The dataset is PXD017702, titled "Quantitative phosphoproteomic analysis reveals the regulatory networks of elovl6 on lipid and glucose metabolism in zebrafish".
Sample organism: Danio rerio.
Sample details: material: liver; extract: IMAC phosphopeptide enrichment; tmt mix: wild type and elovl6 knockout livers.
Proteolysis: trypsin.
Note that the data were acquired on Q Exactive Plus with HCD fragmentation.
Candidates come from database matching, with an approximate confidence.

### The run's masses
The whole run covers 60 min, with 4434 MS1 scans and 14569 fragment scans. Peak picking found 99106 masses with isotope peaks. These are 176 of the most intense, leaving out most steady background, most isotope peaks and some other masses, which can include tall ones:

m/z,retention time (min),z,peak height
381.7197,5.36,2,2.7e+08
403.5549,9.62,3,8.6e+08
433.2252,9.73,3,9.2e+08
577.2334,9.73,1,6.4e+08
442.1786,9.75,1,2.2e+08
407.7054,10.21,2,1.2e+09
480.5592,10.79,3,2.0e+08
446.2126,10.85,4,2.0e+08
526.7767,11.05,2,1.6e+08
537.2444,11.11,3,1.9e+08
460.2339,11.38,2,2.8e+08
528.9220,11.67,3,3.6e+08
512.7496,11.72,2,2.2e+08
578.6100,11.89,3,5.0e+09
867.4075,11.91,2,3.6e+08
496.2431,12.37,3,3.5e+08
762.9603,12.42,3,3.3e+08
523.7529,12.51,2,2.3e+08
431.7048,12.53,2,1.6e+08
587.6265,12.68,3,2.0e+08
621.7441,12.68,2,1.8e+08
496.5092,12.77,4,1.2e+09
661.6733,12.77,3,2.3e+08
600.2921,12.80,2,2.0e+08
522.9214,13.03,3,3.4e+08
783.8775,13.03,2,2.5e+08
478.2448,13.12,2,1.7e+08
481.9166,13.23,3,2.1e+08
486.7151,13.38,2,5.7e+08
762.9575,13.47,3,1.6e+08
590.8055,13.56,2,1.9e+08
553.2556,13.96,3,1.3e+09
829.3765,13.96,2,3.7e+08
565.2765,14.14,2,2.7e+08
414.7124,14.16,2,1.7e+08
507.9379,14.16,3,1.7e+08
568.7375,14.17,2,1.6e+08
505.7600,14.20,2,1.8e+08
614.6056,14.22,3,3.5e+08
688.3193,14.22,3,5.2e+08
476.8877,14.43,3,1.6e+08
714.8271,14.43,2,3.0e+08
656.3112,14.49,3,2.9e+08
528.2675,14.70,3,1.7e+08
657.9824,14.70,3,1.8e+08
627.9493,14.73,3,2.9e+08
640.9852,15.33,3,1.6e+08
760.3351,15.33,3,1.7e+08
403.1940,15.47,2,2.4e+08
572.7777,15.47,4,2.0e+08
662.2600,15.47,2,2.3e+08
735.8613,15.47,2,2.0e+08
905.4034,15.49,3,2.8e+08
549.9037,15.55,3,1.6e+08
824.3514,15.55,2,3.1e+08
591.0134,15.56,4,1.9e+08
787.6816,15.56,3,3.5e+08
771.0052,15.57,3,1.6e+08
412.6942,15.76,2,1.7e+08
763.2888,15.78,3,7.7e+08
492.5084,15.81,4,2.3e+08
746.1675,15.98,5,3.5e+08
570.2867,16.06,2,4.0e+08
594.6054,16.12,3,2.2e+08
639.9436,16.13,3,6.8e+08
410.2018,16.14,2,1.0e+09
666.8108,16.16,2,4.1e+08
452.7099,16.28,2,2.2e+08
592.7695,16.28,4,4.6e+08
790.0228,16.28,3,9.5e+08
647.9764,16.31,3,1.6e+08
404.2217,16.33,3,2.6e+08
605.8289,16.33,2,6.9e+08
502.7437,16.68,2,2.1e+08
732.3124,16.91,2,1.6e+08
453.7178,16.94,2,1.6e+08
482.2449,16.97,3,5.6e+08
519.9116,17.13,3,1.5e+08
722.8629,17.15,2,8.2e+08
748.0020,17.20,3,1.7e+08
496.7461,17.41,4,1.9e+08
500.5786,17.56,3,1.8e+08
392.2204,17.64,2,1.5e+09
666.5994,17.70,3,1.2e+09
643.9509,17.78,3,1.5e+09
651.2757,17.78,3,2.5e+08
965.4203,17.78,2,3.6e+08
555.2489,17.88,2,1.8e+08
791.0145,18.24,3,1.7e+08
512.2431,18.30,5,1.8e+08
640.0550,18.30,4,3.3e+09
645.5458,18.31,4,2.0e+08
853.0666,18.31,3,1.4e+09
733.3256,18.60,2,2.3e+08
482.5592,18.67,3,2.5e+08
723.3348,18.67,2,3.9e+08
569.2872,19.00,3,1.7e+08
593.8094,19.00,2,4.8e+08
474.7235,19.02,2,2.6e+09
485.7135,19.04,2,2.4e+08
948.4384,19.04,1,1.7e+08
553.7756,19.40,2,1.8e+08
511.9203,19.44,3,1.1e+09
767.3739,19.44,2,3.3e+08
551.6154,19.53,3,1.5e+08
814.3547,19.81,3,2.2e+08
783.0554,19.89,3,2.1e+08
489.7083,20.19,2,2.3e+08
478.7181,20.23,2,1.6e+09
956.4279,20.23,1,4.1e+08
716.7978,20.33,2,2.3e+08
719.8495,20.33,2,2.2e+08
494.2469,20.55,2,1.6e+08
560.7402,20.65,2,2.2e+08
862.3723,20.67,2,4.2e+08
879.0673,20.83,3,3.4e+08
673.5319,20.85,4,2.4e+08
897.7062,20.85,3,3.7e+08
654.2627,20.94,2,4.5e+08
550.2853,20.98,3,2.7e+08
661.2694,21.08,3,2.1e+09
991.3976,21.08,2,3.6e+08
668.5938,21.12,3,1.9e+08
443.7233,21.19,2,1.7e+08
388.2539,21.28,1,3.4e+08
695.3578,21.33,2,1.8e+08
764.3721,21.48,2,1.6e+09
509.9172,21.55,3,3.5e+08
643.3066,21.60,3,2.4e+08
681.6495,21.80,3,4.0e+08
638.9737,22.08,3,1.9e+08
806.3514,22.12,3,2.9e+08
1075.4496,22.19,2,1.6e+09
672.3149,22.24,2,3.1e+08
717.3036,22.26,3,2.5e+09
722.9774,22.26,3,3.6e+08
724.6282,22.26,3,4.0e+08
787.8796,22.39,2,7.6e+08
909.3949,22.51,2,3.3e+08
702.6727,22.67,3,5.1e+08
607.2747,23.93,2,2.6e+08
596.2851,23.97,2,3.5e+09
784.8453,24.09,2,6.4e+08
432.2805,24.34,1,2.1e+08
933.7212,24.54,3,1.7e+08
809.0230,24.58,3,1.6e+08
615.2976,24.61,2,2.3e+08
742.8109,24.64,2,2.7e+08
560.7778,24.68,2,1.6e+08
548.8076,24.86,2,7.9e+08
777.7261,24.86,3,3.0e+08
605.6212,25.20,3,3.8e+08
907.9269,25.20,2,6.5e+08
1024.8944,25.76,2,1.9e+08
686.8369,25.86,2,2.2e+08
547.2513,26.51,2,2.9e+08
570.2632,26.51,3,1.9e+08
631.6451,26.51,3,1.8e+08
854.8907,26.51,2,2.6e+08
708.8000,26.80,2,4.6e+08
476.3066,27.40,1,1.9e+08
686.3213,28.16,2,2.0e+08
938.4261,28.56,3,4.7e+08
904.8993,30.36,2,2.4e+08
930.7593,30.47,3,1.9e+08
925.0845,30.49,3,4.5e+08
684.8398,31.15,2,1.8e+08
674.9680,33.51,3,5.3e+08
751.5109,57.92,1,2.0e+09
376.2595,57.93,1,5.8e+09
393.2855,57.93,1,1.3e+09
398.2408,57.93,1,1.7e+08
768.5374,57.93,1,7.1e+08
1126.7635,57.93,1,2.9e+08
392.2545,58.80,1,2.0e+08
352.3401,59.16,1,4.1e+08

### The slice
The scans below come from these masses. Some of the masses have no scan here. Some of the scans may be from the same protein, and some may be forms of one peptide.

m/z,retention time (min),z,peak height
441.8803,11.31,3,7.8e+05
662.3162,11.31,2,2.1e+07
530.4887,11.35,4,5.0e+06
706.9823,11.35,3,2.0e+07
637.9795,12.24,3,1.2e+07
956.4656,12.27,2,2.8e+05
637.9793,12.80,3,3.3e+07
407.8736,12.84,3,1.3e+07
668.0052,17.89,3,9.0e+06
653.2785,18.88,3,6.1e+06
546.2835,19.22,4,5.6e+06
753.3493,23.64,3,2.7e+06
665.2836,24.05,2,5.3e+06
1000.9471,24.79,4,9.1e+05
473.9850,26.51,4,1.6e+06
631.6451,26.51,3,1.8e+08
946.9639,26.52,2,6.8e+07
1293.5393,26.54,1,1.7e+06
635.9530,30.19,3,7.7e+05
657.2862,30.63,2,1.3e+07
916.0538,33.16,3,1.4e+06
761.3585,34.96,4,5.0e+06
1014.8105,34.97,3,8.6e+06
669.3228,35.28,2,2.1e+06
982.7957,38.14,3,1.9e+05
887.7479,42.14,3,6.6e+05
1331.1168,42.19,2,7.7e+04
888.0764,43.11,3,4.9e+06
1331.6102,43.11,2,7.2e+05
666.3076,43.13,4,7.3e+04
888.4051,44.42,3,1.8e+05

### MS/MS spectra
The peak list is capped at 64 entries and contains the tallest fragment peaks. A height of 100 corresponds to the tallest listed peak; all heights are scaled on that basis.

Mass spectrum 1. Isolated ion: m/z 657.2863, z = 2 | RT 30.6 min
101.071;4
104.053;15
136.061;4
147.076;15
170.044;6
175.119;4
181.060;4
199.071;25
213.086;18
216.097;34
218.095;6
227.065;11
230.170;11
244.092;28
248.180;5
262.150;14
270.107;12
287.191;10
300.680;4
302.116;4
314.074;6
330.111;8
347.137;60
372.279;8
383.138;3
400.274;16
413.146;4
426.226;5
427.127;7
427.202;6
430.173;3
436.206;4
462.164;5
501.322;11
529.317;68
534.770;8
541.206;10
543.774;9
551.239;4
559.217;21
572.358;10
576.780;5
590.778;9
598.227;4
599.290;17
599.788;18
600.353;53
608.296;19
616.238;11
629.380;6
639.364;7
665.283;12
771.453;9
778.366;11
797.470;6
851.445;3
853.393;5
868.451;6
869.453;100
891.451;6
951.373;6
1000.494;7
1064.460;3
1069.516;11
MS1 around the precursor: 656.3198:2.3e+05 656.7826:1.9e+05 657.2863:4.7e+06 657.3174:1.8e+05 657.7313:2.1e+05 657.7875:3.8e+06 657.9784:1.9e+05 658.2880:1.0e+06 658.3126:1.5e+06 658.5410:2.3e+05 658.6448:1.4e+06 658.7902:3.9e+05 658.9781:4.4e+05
What it could be:
  [TMT6plex]-GLEAGPDMS[Phospho]Q (prob. 99%)
What each peak is: Q immonium at 101.07 | M immonium at 104.05 | y1 at 147.08 | internal-PD at 213.09 | y2-H3PO4 at 216.10 | whole tag at 230.17 | internal-GPD at 270.11 | b1 at 287.19 | y2 at 314.07 | y3-H3PO4 at 347.14 | a2 at 372.28 | b2 at 400.27 | y4-H3PO4 at 462.16 | a3 at 501.32 | b3 at 529.32 | y5-H3PO4 at 559.22 | a4 at 572.36 | b4 at 600.35 | prec-H3PO4²⁺ at 608.30 | y6-H3PO4 at 616.24 | b5-H2O at 639.36 | b7-H2O at 851.45 | b7 at 869.45 | b8 at 1000.49 | b9-H3PO4 at 1069.52

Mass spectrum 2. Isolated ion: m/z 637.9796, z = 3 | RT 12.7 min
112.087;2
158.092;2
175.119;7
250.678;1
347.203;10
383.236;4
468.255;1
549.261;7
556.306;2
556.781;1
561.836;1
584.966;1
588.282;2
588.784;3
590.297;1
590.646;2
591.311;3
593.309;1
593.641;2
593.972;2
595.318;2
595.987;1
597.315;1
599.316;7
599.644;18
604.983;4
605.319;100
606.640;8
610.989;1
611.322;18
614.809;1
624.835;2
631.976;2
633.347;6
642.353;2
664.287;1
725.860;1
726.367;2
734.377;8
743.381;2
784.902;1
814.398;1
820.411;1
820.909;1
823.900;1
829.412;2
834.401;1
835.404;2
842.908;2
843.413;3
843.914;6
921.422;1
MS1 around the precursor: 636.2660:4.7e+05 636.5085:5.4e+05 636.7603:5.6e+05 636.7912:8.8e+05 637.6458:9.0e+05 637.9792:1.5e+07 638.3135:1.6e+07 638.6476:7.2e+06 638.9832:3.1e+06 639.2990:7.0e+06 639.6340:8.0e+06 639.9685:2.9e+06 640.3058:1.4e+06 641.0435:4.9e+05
What it could be:
  [TMT6plex]-RRPGS[Phospho]QGSLDSDTAR (prob. 98%)
What each peak is: R-NH3 immonium at 112.09 | y1-NH3 at 158.09 | y1 at 175.12 | y3 at 347.20 | b5-H3PO4²⁺ at 383.24 | y5 at 549.26 | prec-H3PO4³⁺ at 605.32 | prec-H2O³⁺ at 631.98 | b10-H3PO4²⁺ at 633.35 | y6 at 664.29 | b12-H3PO4²⁺ at 734.38 | b13-H3PO4²⁺ at 784.90 | b14-H3PO4²⁺ at 820.41 | b14-H3PO4²⁺ 13C at 820.91 | y9 at 921.42

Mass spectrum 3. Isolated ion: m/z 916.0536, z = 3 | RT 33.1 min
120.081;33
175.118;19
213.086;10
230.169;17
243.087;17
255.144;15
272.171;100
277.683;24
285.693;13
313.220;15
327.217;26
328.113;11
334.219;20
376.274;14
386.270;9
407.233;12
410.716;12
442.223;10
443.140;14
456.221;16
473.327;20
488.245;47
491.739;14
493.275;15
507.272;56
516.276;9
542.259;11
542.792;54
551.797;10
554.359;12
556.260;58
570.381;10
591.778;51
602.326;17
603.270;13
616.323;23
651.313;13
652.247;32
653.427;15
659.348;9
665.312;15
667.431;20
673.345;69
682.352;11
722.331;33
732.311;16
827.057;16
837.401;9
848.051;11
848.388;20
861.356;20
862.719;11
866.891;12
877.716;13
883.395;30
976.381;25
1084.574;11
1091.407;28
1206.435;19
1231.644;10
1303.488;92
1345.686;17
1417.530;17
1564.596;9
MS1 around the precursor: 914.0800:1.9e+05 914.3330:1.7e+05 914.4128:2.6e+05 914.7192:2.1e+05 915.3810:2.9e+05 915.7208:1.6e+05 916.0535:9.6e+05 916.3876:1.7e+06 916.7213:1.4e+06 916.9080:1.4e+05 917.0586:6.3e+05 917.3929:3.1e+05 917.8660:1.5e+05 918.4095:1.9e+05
What it could be:
  [TMT6plex]-RVS[Phospho]VC[Carbamidomethyl]AEAFNPDDDEEDSEPR (prob. 99%)
What each peak is: F immonium at 120.08 | y1 at 175.12 | internal-PD at 213.09 | whole tag at 230.17 | y2-NH3 at 255.14 | y2 at 272.17 | b3-H3PO4²⁺ at 277.68 | b4-H3PO4²⁺ at 327.22 | internal-PDD at 328.11 | b1 at 386.27 | b5-H3PO4²⁺ at 407.23 | internal-PDDD at 443.14 | b5²⁺ at 456.22 | y4 at 488.25 | b6²⁺ at 491.74 | b7-H3PO4²⁺ at 507.27 | b8-H3PO4²⁺ at 542.79 | b3-H3PO4 at 554.36 | b7²⁺ at 556.26 | b8²⁺ at 591.78 | y5 at 603.27 | b9-H3PO4²⁺ at 616.32 | y11²⁺ at 652.25 | b4-H3PO4 at 653.43 | b9²⁺ at 665.31 | b10-H3PO4²⁺ at 673.35 | b10²⁺ at 722.33 | y6 at 732.31 | y7 at 861.36 | prec-H3PO4³⁺ at 883.40 | y8 at 976.38 | b8-H3PO4 at 1084.57 | y9 at 1091.41 | y10 at 1206.44 | b9-H3PO4 at 1231.64 | y11 at 1303.49 | b10-H3PO4 at 1345.69 | y12 at 1417.53 | y13 at 1564.60

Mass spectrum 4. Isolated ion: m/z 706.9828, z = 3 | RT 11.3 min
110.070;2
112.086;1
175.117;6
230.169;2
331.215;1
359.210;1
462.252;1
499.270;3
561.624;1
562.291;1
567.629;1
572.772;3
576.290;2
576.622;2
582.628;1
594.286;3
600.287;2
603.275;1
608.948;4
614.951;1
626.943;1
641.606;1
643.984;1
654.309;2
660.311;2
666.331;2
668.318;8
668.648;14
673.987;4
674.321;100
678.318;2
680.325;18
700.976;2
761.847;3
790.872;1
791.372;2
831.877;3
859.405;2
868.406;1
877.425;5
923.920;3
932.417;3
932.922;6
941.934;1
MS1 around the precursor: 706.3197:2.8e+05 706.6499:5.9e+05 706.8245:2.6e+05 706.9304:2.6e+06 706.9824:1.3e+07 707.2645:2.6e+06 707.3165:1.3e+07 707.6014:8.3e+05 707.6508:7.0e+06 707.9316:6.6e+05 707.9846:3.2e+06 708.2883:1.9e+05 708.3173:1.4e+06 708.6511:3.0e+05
What it could be:
  [TMT6plex]-EAS[Phospho]C[Carbamidomethyl]NTNRPNPAGHER (prob. 90%)
What each peak is: H immonium at 110.07 | R-NH3 immonium at 112.09 | y1 at 175.12 | whole tag at 230.17 | a1 at 331.22 | b1 at 359.21 | b3-H3PO4 at 499.27 | b8-H3PO4²⁺ at 572.77 | y6 at 666.33 | prec-H3PO4³⁺ at 674.32 | b10-H3PO4²⁺ at 678.32 | prec-H2O³⁺ at 700.98 | y13²⁺ at 761.85 | b13-H3PO4²⁺ at 790.87 | b13-H3PO4²⁺ 13C at 791.37 | y15-H3PO4²⁺ at 831.88 | y8-H2O at 859.41 | y8 at 877.43 | b15-H3PO4²⁺ at 923.92

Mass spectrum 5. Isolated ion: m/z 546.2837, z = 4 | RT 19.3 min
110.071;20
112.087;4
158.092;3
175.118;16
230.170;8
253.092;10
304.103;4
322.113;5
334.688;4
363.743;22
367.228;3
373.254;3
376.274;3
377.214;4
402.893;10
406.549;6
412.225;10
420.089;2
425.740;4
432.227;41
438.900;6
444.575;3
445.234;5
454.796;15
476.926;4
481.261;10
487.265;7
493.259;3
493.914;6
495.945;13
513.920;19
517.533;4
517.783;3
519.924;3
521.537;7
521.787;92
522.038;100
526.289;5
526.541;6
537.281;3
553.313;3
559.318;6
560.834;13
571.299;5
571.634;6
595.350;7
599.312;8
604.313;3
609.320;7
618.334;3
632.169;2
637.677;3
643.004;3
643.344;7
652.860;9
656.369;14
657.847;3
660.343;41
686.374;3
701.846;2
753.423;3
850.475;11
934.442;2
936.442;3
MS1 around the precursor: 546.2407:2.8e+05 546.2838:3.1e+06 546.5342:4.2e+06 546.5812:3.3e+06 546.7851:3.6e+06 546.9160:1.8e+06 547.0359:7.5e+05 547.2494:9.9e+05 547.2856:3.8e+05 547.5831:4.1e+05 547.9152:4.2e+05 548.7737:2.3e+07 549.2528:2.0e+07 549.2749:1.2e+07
What it could be:
  [TMT6plex]-HYS[Phospho]PPRREPPPGEVVR (prob. 99%)
What each peak is: H immonium at 110.07 | R-NH3 immonium at 112.09 | y1-NH3 at 158.09 | y1 at 175.12 | whole tag at 230.17 | b1 at 367.23 | y3 at 373.25 | y7²⁺ at 377.21 | y8²⁺ at 425.74 | y9-H2O²⁺ at 481.26 | y13³⁺ at 495.95 | prec-H3PO4⁴⁺ at 521.79 | prec-H3PO4⁴⁺ 13C at 522.04 | b7-H3PO4²⁺ at 553.31 | y5 at 559.32 | b3-H3PO4 at 599.31 | y6 at 656.37 | y12-NH3²⁺ at 686.37 | y7 at 753.42 | y8 at 850.48

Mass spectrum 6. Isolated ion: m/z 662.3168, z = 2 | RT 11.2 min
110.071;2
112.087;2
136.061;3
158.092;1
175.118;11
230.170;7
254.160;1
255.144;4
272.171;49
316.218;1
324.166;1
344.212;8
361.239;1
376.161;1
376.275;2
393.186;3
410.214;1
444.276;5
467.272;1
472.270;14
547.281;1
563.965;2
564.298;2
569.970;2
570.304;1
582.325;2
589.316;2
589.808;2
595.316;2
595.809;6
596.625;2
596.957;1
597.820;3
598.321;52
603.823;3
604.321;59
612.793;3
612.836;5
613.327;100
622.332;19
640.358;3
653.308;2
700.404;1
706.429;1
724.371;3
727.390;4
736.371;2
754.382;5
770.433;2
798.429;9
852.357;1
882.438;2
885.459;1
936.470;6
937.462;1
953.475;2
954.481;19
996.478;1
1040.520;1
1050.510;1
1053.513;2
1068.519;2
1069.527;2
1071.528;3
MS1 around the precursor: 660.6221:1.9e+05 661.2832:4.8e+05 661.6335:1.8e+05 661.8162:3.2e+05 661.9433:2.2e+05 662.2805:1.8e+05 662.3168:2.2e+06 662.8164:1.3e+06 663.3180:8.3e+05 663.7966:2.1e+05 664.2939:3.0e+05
What it could be:
  [TMT6plex]-NQPASASS[Phospho]PR (prob. 99%)
What each peak is: R-NH3 immonium at 112.09 | y1-NH3 at 158.09 | y1 at 175.12 | whole tag at 230.17 | y2-H2O at 254.16 | y2-NH3 at 255.14 | y2 at 272.17 | a1 at 316.22 | b1 at 344.21 | a2 at 444.28 | b2 at 472.27 | prec-H3PO4²⁺ at 613.33 | b4 at 640.36 | prec-H2O²⁺ at 653.31 | b5 at 727.39 | y8-H3PO4 at 754.38 | a6 at 770.43 | b6 at 798.43 | y8 at 852.36 | y9-H3PO4 at 882.44 | b7 at 885.46 | b8-H3PO4 at 954.48

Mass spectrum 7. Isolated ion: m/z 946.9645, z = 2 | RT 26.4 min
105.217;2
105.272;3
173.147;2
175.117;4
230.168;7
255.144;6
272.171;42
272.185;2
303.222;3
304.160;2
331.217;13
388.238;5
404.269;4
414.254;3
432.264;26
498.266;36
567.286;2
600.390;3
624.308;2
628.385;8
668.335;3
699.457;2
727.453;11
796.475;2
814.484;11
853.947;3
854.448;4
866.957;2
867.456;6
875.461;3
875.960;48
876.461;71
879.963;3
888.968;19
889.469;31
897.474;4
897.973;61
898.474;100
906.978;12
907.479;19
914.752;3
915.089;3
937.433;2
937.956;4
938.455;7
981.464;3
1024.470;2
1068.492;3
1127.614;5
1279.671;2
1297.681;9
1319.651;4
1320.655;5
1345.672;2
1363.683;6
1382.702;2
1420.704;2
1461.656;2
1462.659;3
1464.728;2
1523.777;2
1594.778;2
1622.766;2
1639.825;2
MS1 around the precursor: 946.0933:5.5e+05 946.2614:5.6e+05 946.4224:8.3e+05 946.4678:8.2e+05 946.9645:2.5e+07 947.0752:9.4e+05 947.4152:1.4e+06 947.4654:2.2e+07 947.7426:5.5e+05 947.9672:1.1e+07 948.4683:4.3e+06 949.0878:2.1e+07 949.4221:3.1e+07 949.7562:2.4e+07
What it could be:
  [TMT6plex]-TTPVVSPSETS[Phospho]PEPR (prob. 98%)
What each peak is: y1 at 175.12 | whole tag at 230.17 | y2-NH3 at 255.14 | y2 at 272.17 | a1 at 303.22 | b1 at 331.22 | a2 at 404.27 | b2-H2O at 414.25 | b2 at 432.26 | y4 at 498.27 | y5-H3PO4 at 567.29 | a4 at 600.39 | b4 at 628.39 | y6-H3PO4 at 668.34 | a5 at 699.46 | b5 at 727.45 | b6-H2O at 796.48 | b6 at 814.48 | prec-H3PO4²⁺ at 897.97 | prec-H3PO4²⁺ 13C at 898.47 | prec-H2O²⁺ at 937.96 | prec-NH3²⁺ at 938.46 | y9-H3PO4 at 981.46 | y10-H3PO4 at 1068.49 | b9 at 1127.61 | b11-H3PO4 at 1297.68 | y13-H3PO4 at 1363.68 | y13 at 1461.66 | y13 13C at 1462.66 | y14-H3PO4 at 1464.73 | b13-H3PO4 at 1523.78

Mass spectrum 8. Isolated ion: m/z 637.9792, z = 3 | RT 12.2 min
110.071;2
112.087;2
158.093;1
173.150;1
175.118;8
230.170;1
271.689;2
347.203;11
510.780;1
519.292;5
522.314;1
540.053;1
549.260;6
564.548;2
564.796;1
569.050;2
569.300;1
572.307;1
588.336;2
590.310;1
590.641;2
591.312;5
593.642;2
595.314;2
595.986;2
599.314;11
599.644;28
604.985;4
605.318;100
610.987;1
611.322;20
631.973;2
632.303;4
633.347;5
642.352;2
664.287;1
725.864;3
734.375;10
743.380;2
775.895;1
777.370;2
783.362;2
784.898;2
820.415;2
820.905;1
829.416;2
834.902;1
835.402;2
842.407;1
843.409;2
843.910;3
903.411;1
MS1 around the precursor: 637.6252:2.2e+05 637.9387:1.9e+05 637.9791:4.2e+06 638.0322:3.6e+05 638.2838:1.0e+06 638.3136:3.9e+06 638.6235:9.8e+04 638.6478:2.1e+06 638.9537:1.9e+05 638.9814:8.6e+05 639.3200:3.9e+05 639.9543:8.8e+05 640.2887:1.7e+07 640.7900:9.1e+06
Same precursor as scan 2. A modification may sit on another residue here, which would move the fragments between the two sites. Recurring here: that scan's y1, y3, y5 and y6.
What it could be:
  [TMT6plex]-RRPGSQGS[Phospho]LDSDTAR (prob. 90%)
  [TMT6plex]-RRPGS[Phospho]QGSLDSDTAR (prob. 10%)
What each peak is (first sequence): R-NH3 immonium at 112.09 | y1-NH3 at 158.09 | y1 at 175.12 | whole tag at 230.17 | b2²⁺ at 271.69 | y3 at 347.20 | b8-H3PO4²⁺ at 519.29 | y5 at 549.26 | prec-H3PO4³⁺ at 605.32 | prec-H2O³⁺ at 631.97 | prec-NH3³⁺ at 632.30 | b10-H3PO4²⁺ at 633.35 | y6 at 664.29 | b12-H3PO4²⁺ at 734.38 | y7 at 777.37 | b12²⁺ at 783.36 | b13-H3PO4²⁺ at 784.90 | b14-H3PO4²⁺ at 820.42 | y9-H3PO4 at 903.41

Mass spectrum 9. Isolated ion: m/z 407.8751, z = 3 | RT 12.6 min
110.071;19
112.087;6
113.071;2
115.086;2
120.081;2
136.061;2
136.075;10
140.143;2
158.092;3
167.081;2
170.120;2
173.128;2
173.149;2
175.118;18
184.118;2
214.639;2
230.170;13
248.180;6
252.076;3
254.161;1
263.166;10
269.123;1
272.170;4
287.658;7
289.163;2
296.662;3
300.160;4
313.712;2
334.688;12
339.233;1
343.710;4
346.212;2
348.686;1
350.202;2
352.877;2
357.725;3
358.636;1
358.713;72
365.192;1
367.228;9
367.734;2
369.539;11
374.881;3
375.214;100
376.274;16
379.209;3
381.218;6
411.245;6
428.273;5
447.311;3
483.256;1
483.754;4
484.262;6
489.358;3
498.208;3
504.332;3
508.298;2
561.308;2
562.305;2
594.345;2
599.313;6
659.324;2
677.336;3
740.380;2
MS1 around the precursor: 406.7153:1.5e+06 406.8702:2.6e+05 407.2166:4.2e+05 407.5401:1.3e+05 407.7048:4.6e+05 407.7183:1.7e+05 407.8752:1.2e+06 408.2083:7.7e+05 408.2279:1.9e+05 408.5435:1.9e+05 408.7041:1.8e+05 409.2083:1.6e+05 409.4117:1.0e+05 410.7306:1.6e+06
What it could be:
  [TMT6plex]-HYS[Phospho]PPRR (prob. 90%)
What each peak is: H immonium at 110.07 | R-NH3 immonium at 112.09 | Y immonium at 136.08 | y1-NH3 at 158.09 | y1 at 175.12 | b1²⁺ at 184.12 | y3²⁺ at 214.64 | whole tag at 230.17 | internal-PR at 254.16 | y4²⁺ at 263.17 | b3-H3PO4²⁺ at 300.16 | a1 at 339.23 | b4-H3PO4²⁺ at 348.69 | b1 at 367.23 | prec-H3PO4³⁺ at 375.21 | y6-H3PO4²⁺ at 379.21 | y3-NH3 at 411.25 | y3 at 428.27 | y4-NH3 at 508.30 | y5-H3PO4 at 594.35 | b3-H3PO4 at 599.31

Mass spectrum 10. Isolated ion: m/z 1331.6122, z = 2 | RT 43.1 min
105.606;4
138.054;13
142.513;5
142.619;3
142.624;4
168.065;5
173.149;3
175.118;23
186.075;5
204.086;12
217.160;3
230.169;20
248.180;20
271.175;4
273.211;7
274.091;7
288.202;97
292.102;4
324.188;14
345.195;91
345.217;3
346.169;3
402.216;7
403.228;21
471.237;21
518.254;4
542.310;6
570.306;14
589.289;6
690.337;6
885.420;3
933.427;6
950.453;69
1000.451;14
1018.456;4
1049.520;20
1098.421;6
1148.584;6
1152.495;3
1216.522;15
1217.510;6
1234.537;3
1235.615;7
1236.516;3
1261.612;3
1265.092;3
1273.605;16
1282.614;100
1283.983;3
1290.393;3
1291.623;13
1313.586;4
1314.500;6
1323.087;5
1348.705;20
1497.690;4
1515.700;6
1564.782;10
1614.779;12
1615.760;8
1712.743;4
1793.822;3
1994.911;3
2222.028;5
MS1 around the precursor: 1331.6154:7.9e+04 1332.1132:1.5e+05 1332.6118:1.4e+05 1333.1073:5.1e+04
What it could be:
  [TMT6plex]-N[Deamidated]GS[Phospho]VSNNDTDLSVVPYTADDIR (prob. 90%)
What each peak is: y1 at 175.12 | whole tag at 230.17 | y2-NH3 at 271.18 | y2 at 288.20 | b1 at 345.20 | b2 at 402.22 | y3 at 403.23 | b3-H3PO4 at 471.24 | y4 at 518.25 | b4-H3PO4 at 570.31 | y5 at 589.29 | y6 at 690.34 | b7-H3PO4 at 885.42 | y8-NH3 at 933.43 | y8 at 950.45 | b8-H3PO4 at 1000.45 | y9 at 1049.52 | b8 at 1098.42 | y10 at 1148.58 | b10-H3PO4 at 1216.52 | y11 at 1235.62 | prec-H3PO4²⁺ at 1282.61 | b10 at 1314.50 | prec-NH3²⁺ at 1323.09 | y12 at 1348.71 | b13-H3PO4 at 1515.70 | y14 at 1564.78 | b14-H3PO4 at 1614.78 | b14 at 1712.74 | y16 at 1793.82 | y18 at 1994.91

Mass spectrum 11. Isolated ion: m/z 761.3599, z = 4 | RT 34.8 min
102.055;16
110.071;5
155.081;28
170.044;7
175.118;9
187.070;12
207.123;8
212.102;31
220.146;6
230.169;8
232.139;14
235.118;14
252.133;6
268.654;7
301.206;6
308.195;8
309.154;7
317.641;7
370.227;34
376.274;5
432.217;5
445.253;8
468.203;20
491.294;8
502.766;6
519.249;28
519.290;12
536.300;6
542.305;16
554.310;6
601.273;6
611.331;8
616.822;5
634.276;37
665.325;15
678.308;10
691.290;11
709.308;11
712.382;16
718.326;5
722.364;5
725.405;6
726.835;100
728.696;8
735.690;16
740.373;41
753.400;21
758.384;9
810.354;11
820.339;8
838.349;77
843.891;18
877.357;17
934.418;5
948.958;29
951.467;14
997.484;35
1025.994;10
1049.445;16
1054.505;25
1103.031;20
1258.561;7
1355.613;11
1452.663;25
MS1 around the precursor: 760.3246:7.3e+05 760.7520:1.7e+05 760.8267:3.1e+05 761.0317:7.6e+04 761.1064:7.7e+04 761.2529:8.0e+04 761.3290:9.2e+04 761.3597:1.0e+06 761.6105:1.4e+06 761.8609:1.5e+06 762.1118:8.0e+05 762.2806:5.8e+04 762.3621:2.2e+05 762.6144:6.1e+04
What it could be:
  [TMT6plex]-AS[Phospho]PSGEPGGPPLPHPPGPGGIDQDSAEGR (prob. 99%)
What each peak is: E immonium at 102.06 | H immonium at 110.07 | internal-PG at 155.08 | y1 at 175.12 | internal-GE at 187.07 | internal-PH-CO at 207.12 | internal-PGG at 212.10 | whole tag at 230.17 | y2 at 232.14 | internal-PH at 235.12 | internal-GPP at 252.13 | b1 at 301.21 | internal-PPL at 308.20 | internal-PGGP at 309.15 | y6²⁺ at 317.64 | b2-H3PO4 at 370.23 | y4 at 432.22 | internal-PLPH at 445.25 | b2 at 468.20 | y5 at 519.25 | internal-PGGPPL at 519.29 | internal-PPLPH at 542.31 | b4-H3PO4 at 554.31 | y12²⁺ at 601.27 | b5-H3PO4 at 611.33 | y6 at 634.28 | y20³⁺ at 665.33 | y14²⁺ at 678.31 | b5 at 709.31 | y15-NH3²⁺ at 718.33 | y15²⁺ at 726.84 | y23³⁺ at 735.69 | b6-H3PO4 at 740.37 | a6 at 810.35 | b6-H2O at 820.34 | b6 at 838.35 | y17²⁺ at 843.89 | y8 at 877.36 | y19²⁺ at 948.96 | b9-H3PO4 at 951.47 | y20²⁺ at 997.48 | y21²⁺ at 1025.99 | b9 at 1049.45 | y22²⁺ at 1054.51 | y23²⁺ at 1103.03 | y13 at 1258.56 | y14 at 1355.61 | y15 at 1452.66

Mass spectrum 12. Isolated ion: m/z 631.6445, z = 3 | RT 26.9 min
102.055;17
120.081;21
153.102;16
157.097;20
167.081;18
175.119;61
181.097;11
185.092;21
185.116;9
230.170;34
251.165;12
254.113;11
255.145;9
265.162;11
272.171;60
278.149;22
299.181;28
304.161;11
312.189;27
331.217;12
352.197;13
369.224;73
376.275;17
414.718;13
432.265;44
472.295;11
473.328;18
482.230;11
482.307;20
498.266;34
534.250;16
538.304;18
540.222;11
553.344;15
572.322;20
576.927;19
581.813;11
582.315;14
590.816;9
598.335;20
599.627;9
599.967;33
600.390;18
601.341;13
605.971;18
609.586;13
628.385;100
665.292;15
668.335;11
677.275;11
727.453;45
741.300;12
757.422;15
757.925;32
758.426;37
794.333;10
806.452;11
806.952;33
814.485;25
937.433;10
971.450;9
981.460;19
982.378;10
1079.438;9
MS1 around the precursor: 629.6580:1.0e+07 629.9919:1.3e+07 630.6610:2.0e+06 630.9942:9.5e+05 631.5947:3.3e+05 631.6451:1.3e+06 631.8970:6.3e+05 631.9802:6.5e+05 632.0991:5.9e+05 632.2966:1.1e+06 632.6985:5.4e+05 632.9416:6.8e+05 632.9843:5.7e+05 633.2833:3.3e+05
Same neutral mass as scan 7, at another charge and at about the same time. Recurring here: that scan's b1, b2, b4, b5, b6, y1, y2 and y4.
What it could be:
  [TMT6plex]-TTPVVSPSETS[Phospho]PEPR (prob. 85%)
  [TMT6plex]-TTPVVSPSET[Phospho]SPEPR (prob. 15%)
What each peak is (first sequence): E immonium at 102.06 | y1 at 175.12 | whole tag at 230.17 | y2-NH3 at 255.15 | y2 at 272.17 | b1 at 331.22 | b2 at 432.27 | y4 at 498.27 | y9²⁺ at 540.22 | a4 at 600.39 | b4 at 628.39 | y6-H3PO4 at 668.34 | b5 at 727.45 | b6 at 814.49 | y9-H3PO4 at 981.46 | y8 at 982.38 | y9 at 1079.44

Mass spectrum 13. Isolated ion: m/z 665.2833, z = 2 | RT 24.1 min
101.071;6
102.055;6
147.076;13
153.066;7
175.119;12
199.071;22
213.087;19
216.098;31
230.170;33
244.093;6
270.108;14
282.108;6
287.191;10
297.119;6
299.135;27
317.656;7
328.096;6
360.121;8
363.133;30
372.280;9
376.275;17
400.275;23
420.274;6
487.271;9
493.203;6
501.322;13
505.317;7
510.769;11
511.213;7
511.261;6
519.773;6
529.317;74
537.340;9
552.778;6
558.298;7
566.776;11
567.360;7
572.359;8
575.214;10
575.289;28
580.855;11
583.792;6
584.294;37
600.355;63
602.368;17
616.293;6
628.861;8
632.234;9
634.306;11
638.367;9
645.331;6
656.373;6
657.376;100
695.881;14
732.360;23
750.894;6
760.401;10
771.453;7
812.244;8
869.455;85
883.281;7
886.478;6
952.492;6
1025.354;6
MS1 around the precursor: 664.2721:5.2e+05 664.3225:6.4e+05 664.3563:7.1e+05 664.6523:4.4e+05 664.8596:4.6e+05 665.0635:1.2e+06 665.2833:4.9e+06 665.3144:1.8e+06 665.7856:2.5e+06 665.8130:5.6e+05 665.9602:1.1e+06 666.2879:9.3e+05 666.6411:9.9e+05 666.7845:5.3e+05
Relative to scan 1, the neutral mass is about 15.99 Da heavier. Recurring here: scan 1's b1, b2, b3, b4, b7 and y1.
What it could be:
  [TMT6plex]-GLEAGPDM[Oxidation]S[Phospho]Q (prob. 99%)
What each peak is: Q immonium at 101.07 | E immonium at 102.06 | y1 at 147.08 | internal-PD at 213.09 | y2-H3PO4 at 216.10 | whole tag at 230.17 | internal-GPD at 270.11 | b1 at 287.19 | internal-PDM[Oxidation] at 360.12 | y3-H3PO4 at 363.13 | a2 at 372.28 | b2 at 400.28 | a3 at 501.32 | b3 at 529.32 | a4 at 572.36 | y5-H3PO4 at 575.21 | b4 at 600.36 | prec-H3PO4²⁺ at 616.29 | y6-H3PO4 at 632.23 | b5 at 657.38 | b7 at 869.46 | b8-CH4SO at 952.49 | y9-H2O at 1025.35

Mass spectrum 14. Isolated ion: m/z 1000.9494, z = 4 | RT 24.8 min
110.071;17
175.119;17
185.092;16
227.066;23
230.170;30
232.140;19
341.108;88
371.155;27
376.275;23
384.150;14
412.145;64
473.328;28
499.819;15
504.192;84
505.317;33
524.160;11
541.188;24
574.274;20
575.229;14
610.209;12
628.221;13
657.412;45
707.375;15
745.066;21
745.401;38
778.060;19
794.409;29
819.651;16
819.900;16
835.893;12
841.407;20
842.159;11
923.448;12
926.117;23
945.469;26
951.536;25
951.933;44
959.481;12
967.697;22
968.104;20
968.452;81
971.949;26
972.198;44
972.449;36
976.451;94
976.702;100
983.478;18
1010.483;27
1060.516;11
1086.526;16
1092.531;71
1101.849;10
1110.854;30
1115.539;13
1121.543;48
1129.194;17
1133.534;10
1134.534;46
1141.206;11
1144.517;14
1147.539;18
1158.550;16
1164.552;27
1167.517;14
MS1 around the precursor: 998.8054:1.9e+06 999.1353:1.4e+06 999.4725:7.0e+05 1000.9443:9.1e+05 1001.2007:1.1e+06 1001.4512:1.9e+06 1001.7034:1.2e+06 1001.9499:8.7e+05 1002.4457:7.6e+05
What it could be:
  [Acetyl]-S[Phospho]DNAESPTENPK[TMT6plex]DEHSLQHAVTDHSESSDEK[TMT6plex] (prob. 99%)
What each peak is: H immonium at 110.07 | b2-H3PO4 at 227.07 | whole tag at 230.17 | b3-H3PO4 at 341.11 | y1 at 376.28 | b4-H3PO4 at 412.15 | y2 at 505.32 | b5-H3PO4 at 541.19 | y8²⁺ at 574.27 | b6-H3PO4 at 628.22 | y4 at 707.38 | y5 at 794.41 | y13²⁺ at 835.89 | y6 at 923.45 | y21³⁺ at 945.47 | prec-H3PO4⁴⁺ at 976.45 | prec-H3PO4⁴⁺ 13C at 976.70 | y22³⁺ at 983.48 | y7 at 1010.48 | y25³⁺ at 1092.53 | y26³⁺ at 1121.54 | y8 at 1147.54 | y27³⁺ at 1164.55

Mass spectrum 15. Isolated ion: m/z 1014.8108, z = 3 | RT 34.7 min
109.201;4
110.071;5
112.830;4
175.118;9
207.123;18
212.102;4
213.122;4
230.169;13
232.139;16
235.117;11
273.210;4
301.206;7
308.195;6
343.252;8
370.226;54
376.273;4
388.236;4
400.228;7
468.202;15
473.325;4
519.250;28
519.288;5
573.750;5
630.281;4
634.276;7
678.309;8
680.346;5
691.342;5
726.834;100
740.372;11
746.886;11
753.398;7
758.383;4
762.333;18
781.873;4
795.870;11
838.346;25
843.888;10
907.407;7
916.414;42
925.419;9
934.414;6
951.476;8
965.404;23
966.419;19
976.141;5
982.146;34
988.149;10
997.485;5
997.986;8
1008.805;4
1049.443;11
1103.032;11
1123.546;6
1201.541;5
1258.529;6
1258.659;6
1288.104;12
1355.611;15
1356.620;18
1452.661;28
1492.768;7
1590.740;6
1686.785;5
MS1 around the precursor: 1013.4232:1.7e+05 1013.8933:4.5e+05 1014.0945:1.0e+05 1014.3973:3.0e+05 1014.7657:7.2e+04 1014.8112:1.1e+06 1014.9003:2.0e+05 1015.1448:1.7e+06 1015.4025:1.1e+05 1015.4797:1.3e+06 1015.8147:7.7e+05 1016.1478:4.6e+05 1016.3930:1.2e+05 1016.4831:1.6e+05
The same neutral mass as scan 11, in a different charge state and at about the same time. Shared peaks include that scan's y6, y14, y14²⁺, y15, y15²⁺, y17²⁺, y20²⁺ and y23²⁺.
What it could be:
  [TMT6plex]-AS[Phospho]PSGEPGGPPLPHPPGPGGIDQDSAEGR (prob. 90%)
What each peak is: H immonium at 110.07 | y1 at 175.12 | internal-PH-CO at 207.12 | internal-PGG at 212.10 | whole tag at 230.17 | y2 at 232.14 | internal-PH at 235.12 | a1 at 273.21 | b1 at 301.21 | internal-PPL at 308.20 | b2-H3PO4 at 370.23 | b2 at 468.20 | y5 at 519.25 | internal-PGGPPL at 519.29 | y6 at 634.28 | y14²⁺ at 678.31 | y15²⁺ at 726.83 | b6-H3PO4 at 740.37 | b14-H3PO4²⁺ at 746.89 | y7 at 762.33 | b14²⁺ at 795.87 | b6 at 838.35 | y17²⁺ at 843.89 | b9-H3PO4 at 951.48 | prec-H3PO4³⁺ at 982.15 | y20²⁺ at 997.49 | y20²⁺ 13C at 997.99 | prec-H2O³⁺ at 1008.81 | b9 at 1049.44 | y23²⁺ at 1103.03 | y12 at 1201.54 | b12-H3PO4 at 1258.66 | y27²⁺ at 1288.10 | y14 at 1355.61 | b12 at 1356.62 | y15 at 1452.66 | b14-H3PO4 at 1492.77 | b14 at 1590.74 | y17 at 1686.79

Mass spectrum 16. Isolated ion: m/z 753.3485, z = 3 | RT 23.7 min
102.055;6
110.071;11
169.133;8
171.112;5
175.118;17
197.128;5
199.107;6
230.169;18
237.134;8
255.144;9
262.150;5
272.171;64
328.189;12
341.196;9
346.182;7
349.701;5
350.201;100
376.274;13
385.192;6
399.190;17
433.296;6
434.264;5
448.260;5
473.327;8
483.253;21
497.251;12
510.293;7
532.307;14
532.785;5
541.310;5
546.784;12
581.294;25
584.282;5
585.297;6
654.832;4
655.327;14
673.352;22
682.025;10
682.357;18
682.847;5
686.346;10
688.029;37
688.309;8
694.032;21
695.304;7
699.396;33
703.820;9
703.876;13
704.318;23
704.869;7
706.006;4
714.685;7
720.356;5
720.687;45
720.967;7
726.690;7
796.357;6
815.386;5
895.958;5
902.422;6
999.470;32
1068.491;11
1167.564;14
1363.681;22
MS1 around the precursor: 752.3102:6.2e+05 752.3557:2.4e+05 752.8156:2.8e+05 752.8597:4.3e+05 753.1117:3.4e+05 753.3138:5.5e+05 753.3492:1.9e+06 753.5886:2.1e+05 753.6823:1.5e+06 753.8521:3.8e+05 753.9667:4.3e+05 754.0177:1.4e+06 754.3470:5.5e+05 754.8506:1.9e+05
What it could be:
  [TMT6plex]-ERTT[Phospho]PVVS[Phospho]PSETSPEPR (prob. 90%)
  [TMT6plex]-ERT[Phospho]TPVVS[Phospho]PSETSPEPR (prob. 10%)
What each peak is (first sequence): E immonium at 102.06 | internal-PV-CO at 169.13 | y1 at 175.12 | internal-PV at 197.13 | whole tag at 230.17 | y2-NH3 at 255.14 | y2 at 272.17 | b4-H3PO4²⁺ at 350.20 | b4²⁺ at 399.19 | b6-H3PO4²⁺ at 448.26 | b6²⁺ at 497.25 | b7²⁺ at 546.78 | b8-H3PO4²⁺ at 581.29 | y11-H3PO4²⁺ at 584.28 | y5 at 585.30 | y6 at 686.35 | b4-H3PO4 at 699.40 | prec-H3PO4³⁺ at 720.69 | y7 at 815.39 | y8 at 902.42 | y9 at 999.47 | y10-H3PO4 at 1068.49 | y11-H3PO4 at 1167.56 | y13-H3PO4 at 1363.68

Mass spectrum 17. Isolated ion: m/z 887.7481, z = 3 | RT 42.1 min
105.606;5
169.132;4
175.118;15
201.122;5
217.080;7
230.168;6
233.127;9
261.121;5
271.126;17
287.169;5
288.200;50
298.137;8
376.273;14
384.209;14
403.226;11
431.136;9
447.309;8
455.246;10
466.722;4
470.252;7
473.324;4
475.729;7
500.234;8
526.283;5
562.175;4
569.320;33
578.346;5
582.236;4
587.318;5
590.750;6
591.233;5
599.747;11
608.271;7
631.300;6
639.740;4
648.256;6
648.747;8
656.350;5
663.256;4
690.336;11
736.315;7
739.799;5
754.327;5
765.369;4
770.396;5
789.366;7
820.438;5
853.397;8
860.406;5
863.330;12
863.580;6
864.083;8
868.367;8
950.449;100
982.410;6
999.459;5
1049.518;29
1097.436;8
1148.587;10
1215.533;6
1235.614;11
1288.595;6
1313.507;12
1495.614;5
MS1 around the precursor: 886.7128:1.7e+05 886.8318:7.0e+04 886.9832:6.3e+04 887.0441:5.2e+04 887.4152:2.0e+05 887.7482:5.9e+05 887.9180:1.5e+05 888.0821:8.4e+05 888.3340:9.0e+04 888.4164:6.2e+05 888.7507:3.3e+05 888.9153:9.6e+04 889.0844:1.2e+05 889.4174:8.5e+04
Against scan 10, the neutral mass is about 0.99 Da lighter. Recurring here: scan 10's y1, y2, y3, y6, y8, y9, y10 and y11. Shifted by that mass: scan 10's b8 to 1097.44, b10 to 1313.51.
What it could be:
  [TMT6plex]-NGS[Phospho]VSNNDTDLSVVPYTADDIR (prob. 98%)
What each peak is: y1 at 175.12 | internal-LS at 201.12 | internal-DT at 217.08 | whole tag at 230.17 | internal-PY-CO at 233.13 | internal-PY at 261.12 | y2 at 288.20 | y3 at 403.23 | y8-H2O²⁺ at 466.72 | b3-H3PO4 at 470.25 | y8²⁺ at 475.73 | b4-H3PO4 at 569.32 | b5-H3PO4 at 656.35 | internal-PYTADD at 663.26 | y6 at 690.34 | b5-H2O at 736.32 | b5 at 754.33 | b6-H3PO4 at 770.40 | y7 at 853.40 | b6 at 868.37 | y8 at 950.45 | b7 at 982.41 | b8-H3PO4 at 999.46 | y9 at 1049.52 | b8 at 1097.44 | y10 at 1148.59 | b10-H3PO4 at 1215.53 | y11 at 1235.61 | b10 at 1313.51 | b12-H2O at 1495.61

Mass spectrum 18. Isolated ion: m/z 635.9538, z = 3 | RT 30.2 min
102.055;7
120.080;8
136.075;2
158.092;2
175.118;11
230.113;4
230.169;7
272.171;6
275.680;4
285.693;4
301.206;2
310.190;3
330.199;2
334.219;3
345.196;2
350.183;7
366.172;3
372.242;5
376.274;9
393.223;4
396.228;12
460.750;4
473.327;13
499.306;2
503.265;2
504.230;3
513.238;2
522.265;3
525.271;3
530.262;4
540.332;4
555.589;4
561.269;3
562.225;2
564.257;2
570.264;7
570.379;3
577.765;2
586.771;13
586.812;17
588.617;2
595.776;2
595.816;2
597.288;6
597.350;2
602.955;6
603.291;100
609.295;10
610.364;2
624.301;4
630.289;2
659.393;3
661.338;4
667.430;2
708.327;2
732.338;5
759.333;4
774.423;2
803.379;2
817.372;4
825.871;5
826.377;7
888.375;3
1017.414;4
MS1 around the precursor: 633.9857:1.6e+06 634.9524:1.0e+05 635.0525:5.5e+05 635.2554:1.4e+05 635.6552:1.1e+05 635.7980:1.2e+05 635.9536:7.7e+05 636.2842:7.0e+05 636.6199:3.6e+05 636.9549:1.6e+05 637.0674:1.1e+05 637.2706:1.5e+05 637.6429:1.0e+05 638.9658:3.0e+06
What it could be:
  [TMT6plex]-DTDS[Phospho]EEEIREAFR (prob. 99%)
What each peak is: E immonium at 102.06 | F immonium at 120.08 | y1-NH3 at 158.09 | y1 at 175.12 | whole tag at 230.17 | b1 at 345.20 | y3 at 393.22 | y6²⁺ at 396.23 | y7²⁺ at 460.75 | y4 at 522.27 | y8²⁺ at 525.27 | b3 at 561.27 | prec-H3PO4³⁺ at 603.29 | y10-H3PO4²⁺ at 624.30 | y5-NH3 at 661.34 | b10-H3PO4²⁺ at 708.33 | y12-H3PO4²⁺ at 732.34 | b5-H3PO4 at 759.33 | y6-NH3 at 774.42 | b12-H3PO4²⁺ at 817.37 | b6-H3PO4 at 888.38 | b7-H3PO4 at 1017.41

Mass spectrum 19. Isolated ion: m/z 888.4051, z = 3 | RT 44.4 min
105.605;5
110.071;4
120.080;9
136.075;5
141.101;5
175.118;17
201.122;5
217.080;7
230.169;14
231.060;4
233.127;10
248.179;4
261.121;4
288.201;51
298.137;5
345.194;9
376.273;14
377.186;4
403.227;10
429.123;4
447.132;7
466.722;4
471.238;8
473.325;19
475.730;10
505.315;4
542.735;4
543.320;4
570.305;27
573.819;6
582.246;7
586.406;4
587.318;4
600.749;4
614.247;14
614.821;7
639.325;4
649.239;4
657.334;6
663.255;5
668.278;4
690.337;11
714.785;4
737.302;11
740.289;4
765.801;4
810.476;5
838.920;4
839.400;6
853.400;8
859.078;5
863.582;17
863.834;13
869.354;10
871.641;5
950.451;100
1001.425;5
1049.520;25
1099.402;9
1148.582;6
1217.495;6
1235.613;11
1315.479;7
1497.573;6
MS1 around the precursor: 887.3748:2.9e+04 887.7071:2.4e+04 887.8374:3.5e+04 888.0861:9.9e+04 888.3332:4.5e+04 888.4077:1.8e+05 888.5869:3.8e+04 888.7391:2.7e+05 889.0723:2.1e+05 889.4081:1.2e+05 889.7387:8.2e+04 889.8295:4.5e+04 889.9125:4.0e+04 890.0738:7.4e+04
What it could be:
  [TMT6plex]-N[Deamidated]GS[Phospho]VSNNDTDLSVVPYTADDIR at M+1 (prob. 90%)
What each peak is: Y immonium at 136.08 | y1 at 175.12 | internal-LS at 201.12 | internal-DT at 217.08 | whole tag at 230.17 | internal-DD at 231.06 | internal-PY-CO at 233.13 | internal-PY at 261.12 | y2 at 288.20 | b1 at 345.19 | y3 at 403.23 | y8-H2O²⁺ at 466.72 | b3-H3PO4 at 471.24 | y8²⁺ at 475.73 | b4-H3PO4 at 570.31 | b5-H3PO4 at 657.33 | internal-PYTADD at 663.26 | b4 at 668.28 | y6 at 690.34 | b5-H2O at 737.30 | y7 at 853.40 | b6 at 869.35 | y8 at 950.45 | y9 at 1049.52 | y10 at 1148.58 | y11 at 1235.61 | b12-NH3 at 1497.57

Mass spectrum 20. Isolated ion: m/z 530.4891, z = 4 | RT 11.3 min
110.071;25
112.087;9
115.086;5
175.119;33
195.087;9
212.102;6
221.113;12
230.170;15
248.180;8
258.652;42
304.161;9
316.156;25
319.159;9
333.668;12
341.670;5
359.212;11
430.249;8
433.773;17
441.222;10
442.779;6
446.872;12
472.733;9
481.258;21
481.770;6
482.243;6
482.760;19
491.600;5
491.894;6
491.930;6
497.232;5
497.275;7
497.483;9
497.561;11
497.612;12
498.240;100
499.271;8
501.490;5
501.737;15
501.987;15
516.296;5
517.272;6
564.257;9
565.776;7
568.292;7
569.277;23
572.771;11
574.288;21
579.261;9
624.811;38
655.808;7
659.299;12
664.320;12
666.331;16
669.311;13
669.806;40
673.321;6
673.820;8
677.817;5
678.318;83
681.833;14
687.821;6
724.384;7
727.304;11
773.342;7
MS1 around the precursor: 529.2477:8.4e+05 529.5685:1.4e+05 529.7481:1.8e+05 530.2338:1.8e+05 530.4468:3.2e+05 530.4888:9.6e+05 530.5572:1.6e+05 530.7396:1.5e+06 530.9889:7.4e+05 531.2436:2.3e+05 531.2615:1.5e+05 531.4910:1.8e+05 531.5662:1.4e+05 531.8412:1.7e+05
Same neutral mass as scan 4, at another charge and at about the same time. Shared peaks include that scan's b1, y1 and y6.
What it could be:
  [TMT6plex]-EAS[Phospho]C[Carbamidomethyl]NTNRPNPAGHER (prob. 98%)
What each peak is: H immonium at 110.07 | R-NH3 immonium at 112.09 | y1 at 175.12 | internal-GH at 195.09 | internal-PN at 212.10 | y3²⁺ at 221.11 | whole tag at 230.17 | y2 at 304.16 | y6²⁺ at 333.67 | b1 at 359.21 | b2 at 430.25 | y3 at 441.22 | internal-NRPN at 482.24 | y4 at 498.24 | b3-H3PO4 at 499.27 | y10-NH3²⁺ at 565.78 | y5 at 569.28 | b8-H3PO4²⁺ at 572.77 | y10²⁺ at 574.29 | y11²⁺ at 624.81 | b4-H3PO4 at 659.30 | y6 at 666.33 | y12-NH3²⁺ at 673.32 | y12-NH3²⁺ 13C at 673.82 | b10-H3PO4²⁺ at 678.32 | y12²⁺ at 681.83 | b10²⁺ at 727.30 | b5-H3PO4 at 773.34

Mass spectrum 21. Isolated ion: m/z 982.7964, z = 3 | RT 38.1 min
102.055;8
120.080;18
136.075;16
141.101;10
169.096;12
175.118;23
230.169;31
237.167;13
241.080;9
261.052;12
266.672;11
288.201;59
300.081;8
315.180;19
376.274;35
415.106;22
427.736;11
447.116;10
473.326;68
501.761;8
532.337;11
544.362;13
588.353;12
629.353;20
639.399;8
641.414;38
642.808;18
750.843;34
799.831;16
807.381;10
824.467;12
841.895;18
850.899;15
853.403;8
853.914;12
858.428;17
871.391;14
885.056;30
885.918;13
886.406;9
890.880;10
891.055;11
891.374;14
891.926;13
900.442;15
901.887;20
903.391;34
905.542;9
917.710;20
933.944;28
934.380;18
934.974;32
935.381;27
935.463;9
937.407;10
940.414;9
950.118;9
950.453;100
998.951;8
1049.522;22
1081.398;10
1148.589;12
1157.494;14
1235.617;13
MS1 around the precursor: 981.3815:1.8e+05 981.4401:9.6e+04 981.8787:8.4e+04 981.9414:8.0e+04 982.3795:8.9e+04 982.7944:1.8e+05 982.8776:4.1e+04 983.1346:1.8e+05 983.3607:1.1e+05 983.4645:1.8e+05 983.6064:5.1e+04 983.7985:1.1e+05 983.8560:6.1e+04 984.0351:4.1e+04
Against scan 10, this peptide measures about 284.16 Da heavier. Shared peaks include that scan's y1, y2, y8, y9, y10 and y11. Moved by the same mass: that scan's b1 to 629.35 (b3 here).
What it could be:
  [TMT6plex]-QRN[Deamidated]GSVSNNDT[Phospho]DLSVVPYTADDIR (prob. 90%)
What each peak is: Y immonium at 136.08 | y1 at 175.12 | whole tag at 230.17 | y2 at 288.20 | b3²⁺ at 315.18 | b6-H2O²⁺ at 427.74 | b3 at 629.35 | b10-H2O²⁺ at 642.81 | b12-H3PO4²⁺ at 750.84 | b12²⁺ at 799.83 | b13-H3PO4²⁺ at 807.38 | b14-H3PO4²⁺ at 850.90 | y7 at 853.40 | b14-H2O²⁺ at 890.88 | b14-NH3²⁺ at 891.37 | b15-H3PO4²⁺ at 900.44 | y16²⁺ at 937.41 | b15-H2O²⁺ at 940.41 | y8 at 950.45 | b16²⁺ at 998.95 | y9 at 1049.52 | y10 at 1148.59 | y11 at 1235.62

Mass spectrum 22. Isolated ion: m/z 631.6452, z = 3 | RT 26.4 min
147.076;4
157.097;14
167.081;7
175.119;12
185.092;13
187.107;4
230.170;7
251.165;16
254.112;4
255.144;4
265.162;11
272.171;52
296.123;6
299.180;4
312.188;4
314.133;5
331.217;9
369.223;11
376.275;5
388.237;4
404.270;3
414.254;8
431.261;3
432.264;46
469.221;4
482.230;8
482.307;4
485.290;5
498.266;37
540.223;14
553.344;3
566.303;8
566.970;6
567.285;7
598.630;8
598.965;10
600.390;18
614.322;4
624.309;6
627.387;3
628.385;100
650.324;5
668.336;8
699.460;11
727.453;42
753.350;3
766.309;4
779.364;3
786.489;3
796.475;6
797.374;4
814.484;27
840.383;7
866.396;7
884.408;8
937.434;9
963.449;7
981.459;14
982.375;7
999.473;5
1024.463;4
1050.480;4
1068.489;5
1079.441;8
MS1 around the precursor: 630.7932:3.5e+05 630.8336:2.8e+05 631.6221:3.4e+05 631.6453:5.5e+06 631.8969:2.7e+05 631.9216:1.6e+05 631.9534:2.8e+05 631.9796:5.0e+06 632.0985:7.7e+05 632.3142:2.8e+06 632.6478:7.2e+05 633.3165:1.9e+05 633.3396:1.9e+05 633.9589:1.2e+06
The same neutral mass as scan 7, at another charge and at about the same time. The peaks in common include that scan's b1, b2, b4, b5, b6, y1, y2 and y4.
What it could be:
  [TMT6plex]-TTPVVSPSETS[Phospho]PEPR (prob. 98%)
What each peak is: internal-SP-CO at 157.10 | internal-SP-H2O at 167.08 | y1 at 175.12 | internal-SP at 185.09 | internal-VS at 187.11 | whole tag at 230.17 | y2-NH3 at 255.14 | y2 at 272.17 | internal-PSE-H2O at 296.12 | internal-PSE at 314.13 | b1 at 331.22 | a2 at 404.27 | b2-H2O at 414.25 | b2 at 432.26 | y4 at 498.27 | y9²⁺ at 540.22 | y5-H3PO4 at 567.29 | a4 at 600.39 | b4 at 628.39 | y6-H3PO4 at 668.34 | a5 at 699.46 | b5 at 727.45 | y6 at 766.31 | a6 at 786.49 | b6-H2O at 796.48 | y7-H3PO4 at 797.37 | b6 at 814.48 | y8-H3PO4 at 884.41 | y9-H3PO4 at 981.46 | y10-H3PO4 at 1068.49 | y9 at 1079.44

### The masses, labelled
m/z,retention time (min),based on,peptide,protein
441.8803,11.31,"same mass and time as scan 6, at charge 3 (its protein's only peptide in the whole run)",[TMT6plex]-NQPASASS[Phospho]PR,ecpas (rests on one peptide)
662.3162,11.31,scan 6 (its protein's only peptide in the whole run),[TMT6plex]-NQPASASS[Phospho]PR,ecpas (rests on one peptide)
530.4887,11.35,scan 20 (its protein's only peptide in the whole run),[TMT6plex]-EAS[Phospho]C[Carbamidomethyl]NTNRPNPAGHER,nupr1b (rests on one peptide)
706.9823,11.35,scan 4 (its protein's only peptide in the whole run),[TMT6plex]-EAS[Phospho]C[Carbamidomethyl]NTNRPNPAGHER,nupr1b (rests on one peptide)
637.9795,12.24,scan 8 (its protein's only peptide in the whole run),[TMT6plex]-RRPGSQGS[Phospho]LDSDTAR (site uncertain),arhgap17b (rests on one peptide)
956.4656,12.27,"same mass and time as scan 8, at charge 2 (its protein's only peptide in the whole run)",[TMT6plex]-RRPGSQGS[Phospho]LDSDTAR (site uncertain),arhgap17b (rests on one peptide)
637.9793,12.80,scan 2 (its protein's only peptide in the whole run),[TMT6plex]-RRPGS[Phospho]QGSLDSDTAR,arhgap17b (rests on one peptide)
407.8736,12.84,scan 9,[TMT6plex]-HYS[Phospho]PPRR,myo15aa
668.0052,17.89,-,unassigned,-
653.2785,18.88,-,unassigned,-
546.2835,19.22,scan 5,[TMT6plex]-HYS[Phospho]PPRREPPPGEVVR,myo15aa
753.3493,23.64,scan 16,[TMT6plex]-ERTT[Phospho]PVVS[Phospho]PSETSPEPR (site uncertain),tcea1
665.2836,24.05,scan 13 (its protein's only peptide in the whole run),[TMT6plex]-GLEAGPDM[Oxidation]S[Phospho]Q,syncrip (rests on one peptide)
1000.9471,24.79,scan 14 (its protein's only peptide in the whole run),[Acetyl]-S[Phospho]DNAESPTENPK[TMT6plex]DEHSLQHAVTDHSESSDEK[TMT6plex],atg12 (rests on one peptide)
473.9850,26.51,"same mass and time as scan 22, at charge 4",[TMT6plex]-TTPVVSPSETS[Phospho]PEPR,tcea1
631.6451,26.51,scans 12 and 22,[TMT6plex]-TTPVVSPSETS[Phospho]PEPR,tcea1
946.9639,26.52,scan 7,[TMT6plex]-TTPVVSPSETS[Phospho]PEPR,tcea1
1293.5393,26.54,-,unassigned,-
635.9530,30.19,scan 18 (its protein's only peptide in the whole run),[TMT6plex]-DTDS[Phospho]EEEIREAFR,calm1a (rests on one peptide)
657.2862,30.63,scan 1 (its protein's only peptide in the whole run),[TMT6plex]-GLEAGPDMS[Phospho]Q,syncrip (rests on one peptide)
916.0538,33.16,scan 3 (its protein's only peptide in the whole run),[TMT6plex]-RVS[Phospho]VC[Carbamidomethyl]AEAFNPDDDEEDSEPR,prkar2aa (rests on one peptide)
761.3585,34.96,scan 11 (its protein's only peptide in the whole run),[TMT6plex]-AS[Phospho]PSGEPGGPPLPHPPGPGGIDQDSAEGR,kdm1a (rests on one peptide)
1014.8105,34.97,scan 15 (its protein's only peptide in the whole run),[TMT6plex]-AS[Phospho]PSGEPGGPPLPHPPGPGGIDQDSAEGR,kdm1a (rests on one peptide)
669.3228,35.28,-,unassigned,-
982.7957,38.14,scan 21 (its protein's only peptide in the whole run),[TMT6plex]-QRN[Deamidated]GSVSNNDT[Phospho]DLSVVPYTADDIR,slc35g1 (rests on one peptide)
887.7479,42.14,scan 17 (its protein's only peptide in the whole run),[TMT6plex]-NGS[Phospho]VSNNDTDLSVVPYTADDIR,slc35g1 (rests on one peptide)
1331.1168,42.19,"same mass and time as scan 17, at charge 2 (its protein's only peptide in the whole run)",[TMT6plex]-NGS[Phospho]VSNNDTDLSVVPYTADDIR,slc35g1 (rests on one peptide)
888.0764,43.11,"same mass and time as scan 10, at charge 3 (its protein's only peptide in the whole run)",[TMT6plex]-N[Deamidated]GS[Phospho]VSNNDTDLSVVPYTADDIR,slc35g1 (rests on one peptide)
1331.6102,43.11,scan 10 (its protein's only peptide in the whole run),[TMT6plex]-N[Deamidated]GS[Phospho]VSNNDTDLSVVPYTADDIR,slc35g1 (rests on one peptide)
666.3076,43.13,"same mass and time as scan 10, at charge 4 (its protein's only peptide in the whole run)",[TMT6plex]-N[Deamidated]GS[Phospho]VSNNDTDLSVVPYTADDIR,slc35g1 (rests on one peptide)
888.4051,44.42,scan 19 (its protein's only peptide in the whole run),[TMT6plex]-N[Deamidated]GS[Phospho]VSNNDTDLSVVPYTADDIR at M+1,slc35g1 (rests on one peptide)

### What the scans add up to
- Scans 5 and 9: 2 peptides of Unconventional myosin-XV isoform X1 (myo15aa, A0AC58J3E5). These scans cover residues 3186-3201 of its 4207 residues.
- Scans 7, 12, 16 and 22: 2 peptides of Transcription elongation factor (tcea1, Q7T3C1). These scans cover residues 96-112 of its 309 residues.
- Scans 10, 17, 19 and 21: 2 peptides of Solute carrier family 35 member G1 (slc35g1, R4GE94). These scans cover residues 6-29 of its 409 residues.